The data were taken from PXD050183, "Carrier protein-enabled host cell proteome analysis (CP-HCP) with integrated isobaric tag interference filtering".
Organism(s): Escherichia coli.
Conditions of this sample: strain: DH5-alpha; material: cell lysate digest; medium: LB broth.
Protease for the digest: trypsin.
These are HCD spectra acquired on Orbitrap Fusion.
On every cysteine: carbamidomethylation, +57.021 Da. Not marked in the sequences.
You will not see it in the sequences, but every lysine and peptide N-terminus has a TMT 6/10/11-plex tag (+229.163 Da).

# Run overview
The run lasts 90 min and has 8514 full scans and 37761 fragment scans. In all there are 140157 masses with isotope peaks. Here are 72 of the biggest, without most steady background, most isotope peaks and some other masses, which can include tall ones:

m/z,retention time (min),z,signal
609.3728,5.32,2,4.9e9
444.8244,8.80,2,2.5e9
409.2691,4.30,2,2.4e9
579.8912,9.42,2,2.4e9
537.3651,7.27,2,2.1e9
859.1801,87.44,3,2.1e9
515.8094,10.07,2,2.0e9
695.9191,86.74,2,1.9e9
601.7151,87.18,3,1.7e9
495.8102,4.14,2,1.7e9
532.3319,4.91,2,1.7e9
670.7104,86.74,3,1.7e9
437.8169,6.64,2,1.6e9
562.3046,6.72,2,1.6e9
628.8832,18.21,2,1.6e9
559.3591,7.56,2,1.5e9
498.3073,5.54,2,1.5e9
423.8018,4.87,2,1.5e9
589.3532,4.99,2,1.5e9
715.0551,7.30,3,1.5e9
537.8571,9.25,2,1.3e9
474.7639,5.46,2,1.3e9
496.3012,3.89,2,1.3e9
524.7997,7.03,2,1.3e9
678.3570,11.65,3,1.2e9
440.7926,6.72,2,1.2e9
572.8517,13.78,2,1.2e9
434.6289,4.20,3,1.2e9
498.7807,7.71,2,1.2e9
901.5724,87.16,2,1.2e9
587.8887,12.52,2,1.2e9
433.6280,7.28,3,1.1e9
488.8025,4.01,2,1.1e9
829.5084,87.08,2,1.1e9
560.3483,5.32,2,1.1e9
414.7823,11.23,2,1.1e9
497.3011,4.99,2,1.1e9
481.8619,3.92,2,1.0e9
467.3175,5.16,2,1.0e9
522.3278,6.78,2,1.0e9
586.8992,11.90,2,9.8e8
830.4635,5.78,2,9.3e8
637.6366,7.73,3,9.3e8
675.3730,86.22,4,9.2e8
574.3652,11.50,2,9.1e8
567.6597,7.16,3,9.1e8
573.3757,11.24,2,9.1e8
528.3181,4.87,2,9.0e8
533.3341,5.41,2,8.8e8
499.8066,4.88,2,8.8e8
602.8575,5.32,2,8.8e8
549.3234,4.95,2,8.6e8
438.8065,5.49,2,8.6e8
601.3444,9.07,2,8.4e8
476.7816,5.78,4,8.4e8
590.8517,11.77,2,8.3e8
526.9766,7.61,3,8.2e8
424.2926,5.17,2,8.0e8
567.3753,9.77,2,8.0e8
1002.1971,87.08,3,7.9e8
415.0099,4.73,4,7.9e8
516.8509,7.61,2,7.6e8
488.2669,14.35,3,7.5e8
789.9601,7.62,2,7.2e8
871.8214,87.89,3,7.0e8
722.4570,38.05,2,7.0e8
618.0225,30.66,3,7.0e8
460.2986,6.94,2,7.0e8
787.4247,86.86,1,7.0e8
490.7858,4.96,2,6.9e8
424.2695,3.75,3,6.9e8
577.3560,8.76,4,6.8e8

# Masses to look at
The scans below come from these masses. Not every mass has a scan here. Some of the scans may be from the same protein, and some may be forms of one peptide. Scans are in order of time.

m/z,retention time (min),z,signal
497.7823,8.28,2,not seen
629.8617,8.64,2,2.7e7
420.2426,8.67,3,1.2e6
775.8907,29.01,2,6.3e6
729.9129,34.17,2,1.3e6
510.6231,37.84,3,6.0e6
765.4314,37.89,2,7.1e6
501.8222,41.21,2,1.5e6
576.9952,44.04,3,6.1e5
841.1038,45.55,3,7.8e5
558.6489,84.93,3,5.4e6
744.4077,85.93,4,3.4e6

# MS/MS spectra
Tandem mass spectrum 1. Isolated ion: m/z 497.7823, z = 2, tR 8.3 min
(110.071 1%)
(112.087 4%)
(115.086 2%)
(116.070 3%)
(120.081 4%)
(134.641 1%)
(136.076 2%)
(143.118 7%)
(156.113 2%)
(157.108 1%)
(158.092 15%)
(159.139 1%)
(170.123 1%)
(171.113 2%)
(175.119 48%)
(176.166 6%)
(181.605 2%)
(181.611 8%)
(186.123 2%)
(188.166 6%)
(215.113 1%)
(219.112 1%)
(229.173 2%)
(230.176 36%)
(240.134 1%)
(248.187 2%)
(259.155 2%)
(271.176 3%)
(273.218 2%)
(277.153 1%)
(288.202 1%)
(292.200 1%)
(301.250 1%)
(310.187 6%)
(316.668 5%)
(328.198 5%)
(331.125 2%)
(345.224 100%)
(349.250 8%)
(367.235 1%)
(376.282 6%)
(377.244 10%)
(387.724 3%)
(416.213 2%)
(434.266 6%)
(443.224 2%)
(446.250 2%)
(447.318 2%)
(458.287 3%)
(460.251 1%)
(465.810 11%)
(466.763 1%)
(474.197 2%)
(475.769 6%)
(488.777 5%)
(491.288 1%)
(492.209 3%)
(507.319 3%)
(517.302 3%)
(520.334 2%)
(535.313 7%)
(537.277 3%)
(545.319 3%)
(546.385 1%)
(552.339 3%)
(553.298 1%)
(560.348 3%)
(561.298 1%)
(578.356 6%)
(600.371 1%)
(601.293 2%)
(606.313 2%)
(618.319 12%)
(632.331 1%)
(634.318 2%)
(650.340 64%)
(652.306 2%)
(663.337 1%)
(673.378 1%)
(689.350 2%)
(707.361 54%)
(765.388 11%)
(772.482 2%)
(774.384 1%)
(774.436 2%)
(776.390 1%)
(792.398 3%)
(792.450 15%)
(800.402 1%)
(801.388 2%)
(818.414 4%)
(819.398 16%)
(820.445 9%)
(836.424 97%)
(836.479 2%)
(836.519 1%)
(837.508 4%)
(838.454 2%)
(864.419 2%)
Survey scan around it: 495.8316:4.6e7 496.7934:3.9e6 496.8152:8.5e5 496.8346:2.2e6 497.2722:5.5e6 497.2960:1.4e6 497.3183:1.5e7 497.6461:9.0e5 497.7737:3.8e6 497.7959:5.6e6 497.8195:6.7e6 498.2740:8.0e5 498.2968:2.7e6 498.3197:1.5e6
Fragment ions: 175.119 is y1 +R, 288.202 is y2 +I, 345.224 is y3 +G, 460.251 is y4 +D, 561.298 is y5 +T, 618.319 is y6 +G, 377.244 is b1 +F, 434.266 is b2 +G, 535.313 is b3 +T, 650.340 is b4 +D, 707.361 is b5 +G, 820.445 is b6 +I, 157.108 is y1-H2O, 158.092 is y1-NH3, 271.176 is y2-NH3, 328.198 is y3-NH3, 443.224 is y4-NH3, 601.293 is y6-NH3, 517.302 is b3-H2O, 632.331 is b4-H2O, 689.350 is b5-H2O, 349.250 is a1, 507.319 is a3, 792.450 is a6, 488.777 is precursor-H2O++, 143.118 is internal GI-CO, 171.113 is internal GI, 331.125 is internal GTDG, 112.087 is imm R-NH3, 120.081 is imm F
Peptide call: FGTDGIR
Conf.: 99%
Source protein: Phosphoglucosamine mutase (glmM, P31120)

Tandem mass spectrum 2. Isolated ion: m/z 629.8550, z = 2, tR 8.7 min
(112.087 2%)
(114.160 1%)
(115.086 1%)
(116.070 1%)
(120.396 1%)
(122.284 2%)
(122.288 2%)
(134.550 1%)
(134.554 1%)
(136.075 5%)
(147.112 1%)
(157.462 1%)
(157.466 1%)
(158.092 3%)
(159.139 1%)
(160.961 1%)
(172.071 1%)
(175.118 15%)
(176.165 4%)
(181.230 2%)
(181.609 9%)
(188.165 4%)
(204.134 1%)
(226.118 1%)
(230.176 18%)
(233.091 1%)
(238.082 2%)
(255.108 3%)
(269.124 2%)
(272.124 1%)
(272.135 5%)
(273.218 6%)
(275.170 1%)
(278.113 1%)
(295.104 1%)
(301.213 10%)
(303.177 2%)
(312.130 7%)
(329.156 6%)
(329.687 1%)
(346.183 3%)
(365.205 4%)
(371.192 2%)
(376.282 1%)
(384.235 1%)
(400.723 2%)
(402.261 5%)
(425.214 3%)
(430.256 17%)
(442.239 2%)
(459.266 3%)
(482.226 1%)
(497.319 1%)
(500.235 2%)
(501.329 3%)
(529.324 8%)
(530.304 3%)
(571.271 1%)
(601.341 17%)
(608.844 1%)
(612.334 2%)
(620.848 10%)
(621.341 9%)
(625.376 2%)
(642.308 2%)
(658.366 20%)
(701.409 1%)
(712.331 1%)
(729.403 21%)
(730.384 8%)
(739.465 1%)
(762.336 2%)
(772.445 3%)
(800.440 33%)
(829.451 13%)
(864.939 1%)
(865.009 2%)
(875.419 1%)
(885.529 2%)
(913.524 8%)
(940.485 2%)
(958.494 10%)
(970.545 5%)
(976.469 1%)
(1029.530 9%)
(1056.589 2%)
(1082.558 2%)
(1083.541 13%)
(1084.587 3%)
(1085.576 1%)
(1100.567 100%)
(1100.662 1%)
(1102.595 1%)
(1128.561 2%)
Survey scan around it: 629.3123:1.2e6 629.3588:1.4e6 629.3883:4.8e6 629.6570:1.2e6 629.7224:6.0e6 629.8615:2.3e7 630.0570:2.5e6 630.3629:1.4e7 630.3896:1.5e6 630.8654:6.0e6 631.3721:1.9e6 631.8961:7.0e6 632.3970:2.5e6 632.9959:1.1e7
Fragment ions: 175.118 is y1 +R, 346.183 is y3 +GN, 459.266 is y4 +L, 530.304 is y5 +A, 601.341 is y6 +A, 730.384 is y7 +E, 829.451 is y8 +V, 958.494 is y9 +E, 301.213 is b1 +A, 430.256 is b2 +E, 529.324 is b3 +V, 658.366 is b4 +E, 729.403 is b5 +A, 800.440 is b6 +A, 913.524 is b7 +L, 970.545 is b8 +G, 1084.587 is b9 +N, 158.092 is y1-NH3, 272.135 is y2-NH3, 329.156 is y3-NH3, 442.239 is y4-NH3, 940.485 is y9-H2O, 402.261 is a2, 501.329 is a3, 701.409 is a5, 772.445 is a6, 885.529 is a7, 1056.589 is a9, 620.848 is precursor-H2O++, 621.341 is precursor-NH3++, 172.071 is internal GN, 272.124 is internal EAA, 371.192 is internal VEAA, 112.087 is imm R-NH3
Peptide call: AEVEAALGNR
Conf.: 99%
Source protein: Phosphoglucosamine mutase (glmM, P31120)

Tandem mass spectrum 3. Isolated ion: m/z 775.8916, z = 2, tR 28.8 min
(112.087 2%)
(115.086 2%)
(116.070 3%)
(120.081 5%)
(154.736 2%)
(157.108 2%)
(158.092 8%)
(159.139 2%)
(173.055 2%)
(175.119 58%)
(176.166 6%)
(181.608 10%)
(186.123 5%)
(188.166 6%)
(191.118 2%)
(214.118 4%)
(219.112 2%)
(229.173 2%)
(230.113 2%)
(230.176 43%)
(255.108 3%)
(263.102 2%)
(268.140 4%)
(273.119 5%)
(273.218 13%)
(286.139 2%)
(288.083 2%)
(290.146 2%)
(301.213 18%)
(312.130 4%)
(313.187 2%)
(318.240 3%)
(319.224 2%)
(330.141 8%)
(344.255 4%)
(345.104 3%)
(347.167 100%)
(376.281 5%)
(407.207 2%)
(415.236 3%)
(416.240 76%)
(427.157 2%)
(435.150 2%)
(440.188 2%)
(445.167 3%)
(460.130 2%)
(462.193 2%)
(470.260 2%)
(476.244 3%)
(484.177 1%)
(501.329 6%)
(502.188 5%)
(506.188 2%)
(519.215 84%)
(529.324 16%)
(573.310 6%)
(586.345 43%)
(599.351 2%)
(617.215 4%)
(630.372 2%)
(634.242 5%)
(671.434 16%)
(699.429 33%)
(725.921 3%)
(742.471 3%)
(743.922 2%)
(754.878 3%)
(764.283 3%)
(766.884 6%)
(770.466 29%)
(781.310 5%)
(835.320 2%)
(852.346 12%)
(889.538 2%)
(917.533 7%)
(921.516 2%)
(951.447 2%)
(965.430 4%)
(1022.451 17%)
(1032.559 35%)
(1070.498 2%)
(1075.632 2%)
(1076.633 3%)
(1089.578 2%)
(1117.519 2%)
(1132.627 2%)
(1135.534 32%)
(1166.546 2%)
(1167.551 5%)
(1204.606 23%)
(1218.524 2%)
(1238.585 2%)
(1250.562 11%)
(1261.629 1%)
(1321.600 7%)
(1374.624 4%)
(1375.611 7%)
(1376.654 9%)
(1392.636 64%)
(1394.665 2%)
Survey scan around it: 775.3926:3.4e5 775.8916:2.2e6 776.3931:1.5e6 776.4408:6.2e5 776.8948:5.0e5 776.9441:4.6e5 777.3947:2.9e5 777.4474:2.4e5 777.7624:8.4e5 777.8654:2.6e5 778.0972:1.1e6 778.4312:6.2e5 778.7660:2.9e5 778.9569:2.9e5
Fragment ions: 175.119 is y1 +R, 290.146 is y2 +D, 347.167 is y3 +G, 462.193 is y4 +D, 519.215 is y5 +G, 634.242 is y6 +D, 781.310 is y7 +F, 852.346 is y8 +A, 965.430 is y9 +I, 1022.451 is y10 +G, 1135.534 is y11 +L, 1250.562 is y12 +D, 416.240 is b2 +AD, 529.324 is b3 +L, 586.345 is b4 +G, 699.429 is b5 +I, 770.466 is b6 +A, 917.533 is b7 +F, 1032.559 is b8 +D, 1089.578 is b9 +G, 1204.606 is b10 +D, 1261.629 is b11 +G, 1376.654 is b12 +D, 157.108 is y1-H2O, 158.092 is y1-NH3, 273.119 is y2-NH3, 330.141 is y3-NH3, 445.167 is y4-NH3, 502.188 is y5-NH3, 617.215 is y6-NH3, 764.283 is y7-NH3, 835.320 is y8-NH3, 1117.519 is y11-H2O, 501.329 is a3, 742.471 is a6, 889.538 is a7, 766.884 is precursor-H2O++, 173.055 is internal DG, 191.118 is internal AF-CO, 219.112 is internal AF, 263.102 is internal FD, 286.139 is internal DLG, 288.083 is internal DGD, 345.104 is internal DGDG, 435.150 is internal FDGD, 112.087 is imm R-NH3, 120.081 is imm F
Peptide call: ADLGIAFDGDGDR
Conf.: 99%
Source protein: Phosphoglucosamine mutase (glmM, P31120)

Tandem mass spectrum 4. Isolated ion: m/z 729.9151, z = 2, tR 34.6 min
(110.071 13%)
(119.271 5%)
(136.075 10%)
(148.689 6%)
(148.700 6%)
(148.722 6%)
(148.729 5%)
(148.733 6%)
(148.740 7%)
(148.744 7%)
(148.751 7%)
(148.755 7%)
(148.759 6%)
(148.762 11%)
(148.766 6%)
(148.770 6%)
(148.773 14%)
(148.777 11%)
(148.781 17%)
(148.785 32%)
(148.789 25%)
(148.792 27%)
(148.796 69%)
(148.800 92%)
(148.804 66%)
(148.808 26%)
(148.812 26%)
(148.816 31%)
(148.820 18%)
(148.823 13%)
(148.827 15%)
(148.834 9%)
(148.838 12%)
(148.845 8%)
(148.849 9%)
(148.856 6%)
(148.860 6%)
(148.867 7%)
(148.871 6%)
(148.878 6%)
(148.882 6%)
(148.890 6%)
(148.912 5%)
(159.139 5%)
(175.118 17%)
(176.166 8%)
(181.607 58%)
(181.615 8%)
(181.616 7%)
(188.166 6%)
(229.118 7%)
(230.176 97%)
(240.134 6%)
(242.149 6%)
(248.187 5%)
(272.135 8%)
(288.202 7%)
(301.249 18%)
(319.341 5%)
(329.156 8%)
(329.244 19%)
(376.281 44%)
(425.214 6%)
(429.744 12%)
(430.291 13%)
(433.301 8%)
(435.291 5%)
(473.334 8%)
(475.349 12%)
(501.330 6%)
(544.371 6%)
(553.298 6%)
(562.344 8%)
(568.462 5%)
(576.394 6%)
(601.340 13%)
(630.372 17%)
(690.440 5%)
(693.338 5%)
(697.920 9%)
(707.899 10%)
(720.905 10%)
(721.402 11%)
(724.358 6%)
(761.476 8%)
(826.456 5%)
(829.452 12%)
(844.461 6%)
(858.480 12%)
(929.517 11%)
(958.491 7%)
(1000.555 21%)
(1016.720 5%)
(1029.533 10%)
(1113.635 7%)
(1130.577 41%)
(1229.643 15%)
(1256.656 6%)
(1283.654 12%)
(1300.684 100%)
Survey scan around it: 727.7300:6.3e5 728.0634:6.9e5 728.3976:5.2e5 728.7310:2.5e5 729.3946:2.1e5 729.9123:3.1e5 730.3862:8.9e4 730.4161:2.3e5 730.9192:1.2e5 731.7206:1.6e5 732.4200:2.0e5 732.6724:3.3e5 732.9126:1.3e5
Compared with scan 2, the neutral mass is about 200.12 Da heavier. Shared peaks include scan 2's y1, y6, y8 and y9. Moved by the same mass: that scan's b1 to 501.330 (b3 here), b2 to 630.372 (b4 here), b4 to 858.480 (b6 here), b5 to 929.517 (b7 here), b6 to 1000.555 (b8 here).
Fragment ions: 175.118 is y1 +R, 601.340 is y6, 829.452 is y8 +VE, 958.491 is y9 +E, 1029.533 is y10 +A, 1130.577 is y11 +T, 329.244 is b1 +V, 430.291 is b2 +T, 501.330 is b3 +A, 630.372 is b4 +E, 858.480 is b6 +VE, 929.517 is b7 +A, 1000.555 is b8 +A, 1113.635 is b9 +L, 272.135 is y2-NH3, 329.156 is y3-NH3, 301.249 is a1, 473.334 is a3, 720.905 is precursor-H2O++, 721.402 is precursor-NH3++
Peptide call: VTAEVEAALGNR
Conf.: 99%
Source protein: Phosphoglucosamine mutase (glmM, P31120)

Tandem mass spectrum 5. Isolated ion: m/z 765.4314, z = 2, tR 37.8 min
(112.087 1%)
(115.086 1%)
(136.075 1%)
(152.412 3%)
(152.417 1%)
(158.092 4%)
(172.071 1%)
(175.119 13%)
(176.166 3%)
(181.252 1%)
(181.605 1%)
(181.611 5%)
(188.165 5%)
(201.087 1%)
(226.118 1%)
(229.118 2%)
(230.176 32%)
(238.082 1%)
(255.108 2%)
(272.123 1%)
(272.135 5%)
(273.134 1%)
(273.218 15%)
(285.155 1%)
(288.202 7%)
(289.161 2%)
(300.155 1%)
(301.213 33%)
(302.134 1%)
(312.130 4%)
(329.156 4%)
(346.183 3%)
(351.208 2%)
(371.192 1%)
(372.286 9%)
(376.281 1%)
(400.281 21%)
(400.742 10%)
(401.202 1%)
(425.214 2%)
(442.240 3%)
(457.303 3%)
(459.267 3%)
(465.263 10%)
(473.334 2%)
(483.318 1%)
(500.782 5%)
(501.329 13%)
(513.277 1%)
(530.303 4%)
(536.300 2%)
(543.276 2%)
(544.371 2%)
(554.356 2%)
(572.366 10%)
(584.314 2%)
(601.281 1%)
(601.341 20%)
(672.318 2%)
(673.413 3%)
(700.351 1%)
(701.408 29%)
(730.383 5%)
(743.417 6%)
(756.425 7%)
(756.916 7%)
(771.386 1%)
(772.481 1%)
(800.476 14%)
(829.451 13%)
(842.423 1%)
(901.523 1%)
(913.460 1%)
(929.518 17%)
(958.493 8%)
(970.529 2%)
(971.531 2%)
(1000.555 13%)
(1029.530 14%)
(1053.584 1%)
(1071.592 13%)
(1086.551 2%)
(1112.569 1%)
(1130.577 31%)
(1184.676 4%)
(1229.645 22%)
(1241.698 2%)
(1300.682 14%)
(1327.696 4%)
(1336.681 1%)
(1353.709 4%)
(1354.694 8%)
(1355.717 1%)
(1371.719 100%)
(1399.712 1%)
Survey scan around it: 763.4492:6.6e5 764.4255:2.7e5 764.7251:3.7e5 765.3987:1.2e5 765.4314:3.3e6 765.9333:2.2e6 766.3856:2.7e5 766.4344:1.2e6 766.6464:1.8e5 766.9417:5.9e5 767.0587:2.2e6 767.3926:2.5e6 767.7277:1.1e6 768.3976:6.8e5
Relative to scan 4, the neutral mass is about 71.03 Da heavier. The peaks in common include that scan's y1, y6, y8, y9, y10 and y11. Shifted by that mass: scan 4's b1 to 400.281 (b2 here), b2 to 501.329 (b3 here), b3 to 572.366 (b4 here), b4 to 701.408 (b5 here), b6 to 929.518 (b7 here).
Fragment ions: 175.119 is y1 +R, 289.161 is y2 +N, 346.183 is y3 +G, 459.267 is y4 +L, 530.303 is y5 +A, 601.341 is y6 +A, 730.383 is y7 +E, 829.451 is y8 +V, 958.493 is y9 +E, 1029.530 is y10 +A, 1130.577 is y11 +T, 1229.645 is y12 +V, 301.213 is b1 +A, 400.281 is b2 +V, 501.329 is b3 +T, 572.366 is b4 +A, 701.408 is b5 +E, 800.476 is b6 +V, 929.518 is b7 +E, 1000.555 is b8 +A, 1071.592 is b9 +A, 1184.676 is b10 +L, 1241.698 is b11 +G, 1355.717 is b12 +N, 158.092 is y1-NH3, 272.135 is y2-NH3, 329.156 is y3-NH3, 442.240 is y4-NH3, 513.277 is y5-NH3, 584.314 is y6-NH3, 1112.569 is y11-H2O, 483.318 is b3-H2O, 554.356 is b4-H2O, 1053.584 is b9-H2O, 372.286 is a2, 473.334 is a3, 772.481 is a6, 901.523 is a7, 756.425 is precursor-H2O++, 756.916 is precursor-NH3++, 172.071 is internal GN, 201.087 is internal AE, 229.118 is internal EV, 272.123 is internal EAA, 285.155 is internal LGN, 300.155 is internal AEV, 302.134 is internal TAE, 371.192 is internal VEAA, 401.202 is internal VTAE, 112.087 is imm R-NH3
Peptide call: AVTAEVEAALGNR
Conf.: 99%
Source protein: Phosphoglucosamine mutase (glmM, P31120)

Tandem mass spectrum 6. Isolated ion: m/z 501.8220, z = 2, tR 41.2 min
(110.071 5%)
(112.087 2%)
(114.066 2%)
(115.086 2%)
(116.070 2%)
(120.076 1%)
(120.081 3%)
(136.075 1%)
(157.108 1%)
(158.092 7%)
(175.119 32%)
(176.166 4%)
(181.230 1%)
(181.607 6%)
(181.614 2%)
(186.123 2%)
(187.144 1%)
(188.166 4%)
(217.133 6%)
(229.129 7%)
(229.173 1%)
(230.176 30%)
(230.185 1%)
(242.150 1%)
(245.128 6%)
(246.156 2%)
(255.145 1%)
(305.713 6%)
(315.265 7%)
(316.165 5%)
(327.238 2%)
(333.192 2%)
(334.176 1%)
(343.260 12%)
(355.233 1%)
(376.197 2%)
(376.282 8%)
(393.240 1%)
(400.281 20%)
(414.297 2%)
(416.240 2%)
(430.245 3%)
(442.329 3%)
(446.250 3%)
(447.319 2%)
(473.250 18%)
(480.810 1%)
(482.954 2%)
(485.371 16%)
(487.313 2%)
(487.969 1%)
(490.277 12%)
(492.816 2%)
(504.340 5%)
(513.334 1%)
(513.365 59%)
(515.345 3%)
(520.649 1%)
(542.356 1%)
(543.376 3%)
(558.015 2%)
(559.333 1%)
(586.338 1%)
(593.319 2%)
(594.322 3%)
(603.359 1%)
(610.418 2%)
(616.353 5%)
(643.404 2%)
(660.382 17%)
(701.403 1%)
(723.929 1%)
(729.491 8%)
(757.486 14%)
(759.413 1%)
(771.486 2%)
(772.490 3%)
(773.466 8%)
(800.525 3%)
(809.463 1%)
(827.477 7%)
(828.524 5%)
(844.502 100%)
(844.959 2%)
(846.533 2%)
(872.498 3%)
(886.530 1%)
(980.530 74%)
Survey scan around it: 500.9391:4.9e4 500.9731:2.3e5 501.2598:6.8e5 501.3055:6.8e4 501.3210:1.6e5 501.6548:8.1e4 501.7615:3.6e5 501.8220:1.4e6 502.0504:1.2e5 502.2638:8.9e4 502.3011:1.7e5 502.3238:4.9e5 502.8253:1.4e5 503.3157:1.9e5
Fragment ions: 175.119 is y1 +R, 246.156 is y2 +A, 490.277 is y4 +PF, 603.359 is y5 +I, 660.382 is y6 +G, 343.260 is b1 +L, 400.281 is b2 +G, 513.365 is b3 +I, 610.418 is b4 +P, 757.486 is b5 +F, 828.524 is b6 +A, 157.108 is y1-H2O, 158.092 is y1-NH3, 229.129 is y2-NH3, 376.197 is y3-NH3, 473.250 is y4-NH3, 586.338 is y5-NH3, 315.265 is a1, 485.371 is a3, 729.491 is a5, 800.525 is a6, 492.816 is precursor-H2O++, 316.165 is internal PFA, 112.087 is imm R-NH3, 120.081 is imm F
Peptide call: LGIPFAR
Conf.: 98%
Source protein: Phosphoglucosamine mutase (glmM, P31120)

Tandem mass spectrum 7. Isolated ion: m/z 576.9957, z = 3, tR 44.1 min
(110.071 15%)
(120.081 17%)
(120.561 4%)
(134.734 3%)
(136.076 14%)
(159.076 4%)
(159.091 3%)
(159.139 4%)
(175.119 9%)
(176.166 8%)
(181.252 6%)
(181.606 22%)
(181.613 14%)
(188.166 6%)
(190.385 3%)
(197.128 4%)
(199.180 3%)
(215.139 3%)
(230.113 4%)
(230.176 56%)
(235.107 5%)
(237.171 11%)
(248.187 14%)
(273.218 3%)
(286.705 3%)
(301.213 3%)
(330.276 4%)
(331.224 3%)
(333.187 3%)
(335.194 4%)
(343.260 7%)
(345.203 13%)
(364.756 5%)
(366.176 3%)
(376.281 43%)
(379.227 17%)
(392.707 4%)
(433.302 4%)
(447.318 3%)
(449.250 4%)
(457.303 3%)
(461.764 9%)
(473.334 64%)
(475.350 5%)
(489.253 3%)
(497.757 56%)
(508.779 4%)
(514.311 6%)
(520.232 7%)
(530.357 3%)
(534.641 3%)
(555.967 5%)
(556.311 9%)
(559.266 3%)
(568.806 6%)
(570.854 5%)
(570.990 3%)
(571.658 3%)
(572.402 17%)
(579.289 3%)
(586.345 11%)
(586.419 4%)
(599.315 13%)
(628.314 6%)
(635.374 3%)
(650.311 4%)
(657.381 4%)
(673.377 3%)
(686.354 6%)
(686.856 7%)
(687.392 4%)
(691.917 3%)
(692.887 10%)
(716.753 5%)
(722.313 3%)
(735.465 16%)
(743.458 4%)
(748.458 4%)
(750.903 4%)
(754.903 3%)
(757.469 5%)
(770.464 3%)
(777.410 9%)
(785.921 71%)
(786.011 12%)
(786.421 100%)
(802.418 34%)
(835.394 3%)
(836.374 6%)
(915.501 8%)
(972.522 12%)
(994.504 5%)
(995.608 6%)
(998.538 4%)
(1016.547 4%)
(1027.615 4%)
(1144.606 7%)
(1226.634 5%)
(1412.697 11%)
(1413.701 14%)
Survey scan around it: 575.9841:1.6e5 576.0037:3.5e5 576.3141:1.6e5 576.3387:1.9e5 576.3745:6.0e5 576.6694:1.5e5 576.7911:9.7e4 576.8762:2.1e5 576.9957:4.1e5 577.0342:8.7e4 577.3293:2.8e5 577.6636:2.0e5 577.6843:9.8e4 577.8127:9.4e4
Fragment ions: 376.281 is y1 +K, 475.350 is y2 +V, 572.402 is y3 +P, 286.705 is y3++, 735.465 is y4 +Y, 692.887 is y10++, 345.203 is b1 +D, 586.345 is b3 +LQ, 673.377 is b4 +S, 994.504 is b7 +IAD(+21.98), 570.990 is precursor-H2O+++, 136.076 is imm Y
Peptide call: DLQSIADYPVK with a sodium ion in place of a proton (+21.982 Da); the site is not settled
Conf.: 40%
Source protein: CDP-diacylglycerol--serine O-phosphatidyltransferase PssA (pssA, P23830), if the peptide is right

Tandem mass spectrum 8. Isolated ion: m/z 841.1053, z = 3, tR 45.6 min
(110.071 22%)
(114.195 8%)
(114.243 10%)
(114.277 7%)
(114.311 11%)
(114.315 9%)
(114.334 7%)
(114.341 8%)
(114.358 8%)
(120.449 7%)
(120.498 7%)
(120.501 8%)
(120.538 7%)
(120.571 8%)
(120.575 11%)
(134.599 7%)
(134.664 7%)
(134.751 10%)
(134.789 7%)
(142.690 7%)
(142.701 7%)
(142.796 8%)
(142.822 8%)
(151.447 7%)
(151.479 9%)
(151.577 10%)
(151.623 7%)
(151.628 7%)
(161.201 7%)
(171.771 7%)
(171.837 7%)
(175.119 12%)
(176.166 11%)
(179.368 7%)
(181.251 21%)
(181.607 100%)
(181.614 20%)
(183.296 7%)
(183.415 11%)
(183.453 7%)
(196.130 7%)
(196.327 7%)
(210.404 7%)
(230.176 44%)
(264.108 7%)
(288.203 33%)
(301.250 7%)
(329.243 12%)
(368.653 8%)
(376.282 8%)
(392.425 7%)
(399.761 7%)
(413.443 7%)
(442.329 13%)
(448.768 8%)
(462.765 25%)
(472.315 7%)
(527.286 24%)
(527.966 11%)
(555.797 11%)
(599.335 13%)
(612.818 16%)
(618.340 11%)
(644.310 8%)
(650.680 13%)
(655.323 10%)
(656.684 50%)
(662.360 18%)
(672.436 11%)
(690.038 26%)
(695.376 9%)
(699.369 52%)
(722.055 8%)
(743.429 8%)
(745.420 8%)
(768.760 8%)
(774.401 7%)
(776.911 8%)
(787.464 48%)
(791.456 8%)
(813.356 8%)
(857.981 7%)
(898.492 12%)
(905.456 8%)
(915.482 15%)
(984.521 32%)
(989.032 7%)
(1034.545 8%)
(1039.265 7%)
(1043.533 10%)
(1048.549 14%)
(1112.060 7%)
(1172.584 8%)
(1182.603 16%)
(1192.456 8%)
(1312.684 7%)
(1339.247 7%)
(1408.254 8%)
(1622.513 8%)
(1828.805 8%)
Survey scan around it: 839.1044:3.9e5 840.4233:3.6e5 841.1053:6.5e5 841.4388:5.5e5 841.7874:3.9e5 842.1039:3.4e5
Fragment ions: 329.243 is b1 +V, 442.329 is b2 +I, 672.436 is b4 +MV, 787.464 is b5 +D, 462.765 is b6++ +H, 527.286 is b7++ +E, 555.797 is b8++ +G, 612.818 is b9++ +N, 791.456 is b10++ +K, 898.492 is b12++ +VD, 984.521 is b14++ +GD, 1048.549 is b15++ +Q, 110.071 is imm H
Peptide call: VIMVDHEGNKVDGDQIMY
Conf.: 99%
Source protein: Phosphoglucosamine mutase (glmM, P31120)

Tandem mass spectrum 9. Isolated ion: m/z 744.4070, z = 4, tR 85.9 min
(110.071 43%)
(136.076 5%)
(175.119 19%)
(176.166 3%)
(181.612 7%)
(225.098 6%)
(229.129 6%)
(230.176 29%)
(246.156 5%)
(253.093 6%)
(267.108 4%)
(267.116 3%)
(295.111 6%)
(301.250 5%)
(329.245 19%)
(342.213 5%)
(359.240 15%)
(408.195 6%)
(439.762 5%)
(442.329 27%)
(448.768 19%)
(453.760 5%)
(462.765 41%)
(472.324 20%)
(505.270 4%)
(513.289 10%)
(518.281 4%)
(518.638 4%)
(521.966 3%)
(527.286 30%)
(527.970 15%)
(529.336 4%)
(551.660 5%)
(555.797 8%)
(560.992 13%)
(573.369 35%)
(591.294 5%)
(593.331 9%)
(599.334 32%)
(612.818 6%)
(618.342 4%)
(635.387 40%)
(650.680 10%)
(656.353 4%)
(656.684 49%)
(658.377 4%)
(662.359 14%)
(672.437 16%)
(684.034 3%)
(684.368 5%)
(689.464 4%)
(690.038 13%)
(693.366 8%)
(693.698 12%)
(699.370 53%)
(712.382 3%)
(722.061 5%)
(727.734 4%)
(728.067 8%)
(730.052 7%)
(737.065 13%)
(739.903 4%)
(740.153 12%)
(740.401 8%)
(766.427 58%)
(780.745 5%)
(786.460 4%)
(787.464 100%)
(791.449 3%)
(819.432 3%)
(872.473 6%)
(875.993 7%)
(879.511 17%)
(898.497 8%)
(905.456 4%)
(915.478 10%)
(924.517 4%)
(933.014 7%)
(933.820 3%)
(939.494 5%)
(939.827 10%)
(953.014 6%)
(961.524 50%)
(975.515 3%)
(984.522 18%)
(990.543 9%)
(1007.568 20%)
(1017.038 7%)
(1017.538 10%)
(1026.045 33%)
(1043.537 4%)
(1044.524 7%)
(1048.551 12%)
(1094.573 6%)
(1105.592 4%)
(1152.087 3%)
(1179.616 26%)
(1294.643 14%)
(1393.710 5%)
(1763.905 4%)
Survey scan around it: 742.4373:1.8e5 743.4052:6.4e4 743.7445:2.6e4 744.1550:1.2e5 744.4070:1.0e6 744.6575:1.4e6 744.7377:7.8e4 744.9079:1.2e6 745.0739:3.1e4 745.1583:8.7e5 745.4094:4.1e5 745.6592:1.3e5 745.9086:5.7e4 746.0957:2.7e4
Against scan 8, this peptide measures about 453.30 Da heavier. Recurring here: that scan's b6++, b7++, b8++, b9++, b10++, b12++, b14++ and b15++.
Fragment ions: 175.119 is y1 +R, 246.156 is y2 +A, 359.240 is y3 +I, 472.324 is y4 +I, 635.387 is y5 +Y, 766.427 is y6 +M, 879.511 is y7 +I, 1007.568 is y8 +Q, 1179.616 is y10 +GD, 1294.643 is y11 +D, 1393.710 is y12 +V, 875.993 is y13++ +K, 933.014 is y14++ +N, 961.524 is y15++ +G, 1026.045 is y16++ +E, 684.368 is y16+++, 1094.573 is y17++ +H, 730.052 is y17+++, 1152.087 is y18++ +D, 329.245 is b1 +V, 442.329 is b2 +I, 573.369 is b3 +M, 672.437 is b4 +V, 787.464 is b5 +D, 924.517 is b6 +H, 462.765 is b6++, 527.286 is b7++ +E, 555.797 is b8++ +G, 612.818 is b9++ +N, 791.449 is b10++ +K, 527.970 is b10+++, 560.992 is b11+++ +V, 898.497 is b12++ +D, 599.334 is b12+++, 618.342 is b13+++ +G, 984.522 is b14++ +D, 656.684 is b14+++, 1048.551 is b15++ +Q, 699.370 is b15+++, 737.065 is b16+++ +I, 780.745 is b17+++ +M, 229.129 is y2-NH3, 342.213 is y3-NH3, 990.543 is y8-NH3, 1105.592 is y9-NH3, 953.014 is y15-NH3++, 1017.038 is y16-H2O++, 1017.538 is y16-NH3++, 453.760 is b6-H2O++, 518.281 is b7-H2O++, 975.515 is b14-H2O++, 301.250 is a1, 739.903 is precursor-H2O++++, 740.153 is precursor-NH3++++, 225.098 is internal DH-CO, 253.093 is internal DH, 267.108 is internal HE, 267.116 is internal MY-CO, 295.111 is internal MY, 408.195 is internal IMY, 529.336 is internal GNK, 658.377 is internal EGNK, 110.071 is imm H, 136.076 is imm Y, 740.401 is precursor-NH3++++ iso1
Peptide call: VIMVDHEGNKVDGDQIMYIIAR
Conf.: 99%
Source protein: Phosphoglucosamine mutase (glmM, P31120)

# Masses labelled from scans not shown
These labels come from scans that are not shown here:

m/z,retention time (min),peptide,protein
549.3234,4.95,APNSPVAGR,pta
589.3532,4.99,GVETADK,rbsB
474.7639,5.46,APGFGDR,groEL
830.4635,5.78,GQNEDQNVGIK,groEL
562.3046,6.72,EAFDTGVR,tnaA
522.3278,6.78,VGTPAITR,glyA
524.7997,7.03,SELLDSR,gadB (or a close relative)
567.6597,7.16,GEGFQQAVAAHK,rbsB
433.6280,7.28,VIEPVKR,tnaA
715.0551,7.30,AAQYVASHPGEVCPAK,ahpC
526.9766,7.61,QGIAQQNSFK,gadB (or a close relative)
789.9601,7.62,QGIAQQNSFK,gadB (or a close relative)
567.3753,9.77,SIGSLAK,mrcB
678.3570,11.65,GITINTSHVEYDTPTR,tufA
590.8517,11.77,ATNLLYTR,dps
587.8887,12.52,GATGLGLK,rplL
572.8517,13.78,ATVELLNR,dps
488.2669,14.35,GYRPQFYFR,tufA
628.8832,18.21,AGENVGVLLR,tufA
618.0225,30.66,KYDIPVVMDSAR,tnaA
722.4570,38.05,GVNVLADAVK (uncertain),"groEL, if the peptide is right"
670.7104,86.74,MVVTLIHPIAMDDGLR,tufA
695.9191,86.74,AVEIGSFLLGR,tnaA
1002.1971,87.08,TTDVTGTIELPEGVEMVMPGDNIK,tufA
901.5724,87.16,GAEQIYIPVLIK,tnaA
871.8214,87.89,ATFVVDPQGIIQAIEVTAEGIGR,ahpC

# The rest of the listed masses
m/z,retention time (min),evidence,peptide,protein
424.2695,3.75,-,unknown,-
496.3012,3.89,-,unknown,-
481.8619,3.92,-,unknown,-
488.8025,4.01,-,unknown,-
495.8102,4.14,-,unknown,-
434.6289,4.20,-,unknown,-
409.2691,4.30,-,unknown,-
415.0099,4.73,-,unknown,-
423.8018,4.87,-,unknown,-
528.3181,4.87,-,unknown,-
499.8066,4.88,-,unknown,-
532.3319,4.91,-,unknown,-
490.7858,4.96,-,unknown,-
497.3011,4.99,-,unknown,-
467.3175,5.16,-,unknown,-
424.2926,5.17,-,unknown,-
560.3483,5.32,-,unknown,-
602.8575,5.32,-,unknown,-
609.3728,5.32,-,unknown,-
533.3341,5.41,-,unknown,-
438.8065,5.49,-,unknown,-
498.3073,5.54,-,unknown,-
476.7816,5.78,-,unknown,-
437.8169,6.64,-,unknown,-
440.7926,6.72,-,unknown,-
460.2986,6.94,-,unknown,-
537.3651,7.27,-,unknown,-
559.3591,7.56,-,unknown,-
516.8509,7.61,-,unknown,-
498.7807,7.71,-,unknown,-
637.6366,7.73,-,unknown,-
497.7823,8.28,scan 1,FGTDGIR,glmM
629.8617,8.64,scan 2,AEVEAALGNR,glmM
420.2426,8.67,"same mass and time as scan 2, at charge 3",AEVEAALGNR,glmM
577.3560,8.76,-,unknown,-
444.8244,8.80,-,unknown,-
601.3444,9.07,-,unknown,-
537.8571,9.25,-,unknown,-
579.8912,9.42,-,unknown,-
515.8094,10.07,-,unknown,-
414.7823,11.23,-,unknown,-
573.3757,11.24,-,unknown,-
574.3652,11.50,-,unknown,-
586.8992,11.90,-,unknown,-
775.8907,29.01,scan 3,ADLGIAFDGDGDR,glmM
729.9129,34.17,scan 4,VTAEVEAALGNR,glmM
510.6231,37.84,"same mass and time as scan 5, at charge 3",AVTAEVEAALGNR,glmM
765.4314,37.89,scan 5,AVTAEVEAALGNR,glmM
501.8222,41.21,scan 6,LGIPFAR,glmM
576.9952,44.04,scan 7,DLQSIADYPVK with a sodium ion in place of a proton (+21.982 Da) (unlocalised) (only a guess),"pssA, if the peptide is right"
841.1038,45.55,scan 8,VIMVDHEGNKVDGDQIMY,glmM
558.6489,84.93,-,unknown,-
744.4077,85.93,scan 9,VIMVDHEGNKVDGDQIMYIIAR,glmM
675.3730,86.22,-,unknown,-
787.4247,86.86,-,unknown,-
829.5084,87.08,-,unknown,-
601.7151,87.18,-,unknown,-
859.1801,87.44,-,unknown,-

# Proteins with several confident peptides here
- Scans 1, 2, 3, 4, 5, 6, 8 and 9: 8 peptides of Phosphoglucosamine mutase (glmM, P31120). These scans cover residues 7-13, 234-268, 297-303 and 393-405 of its 445 residues.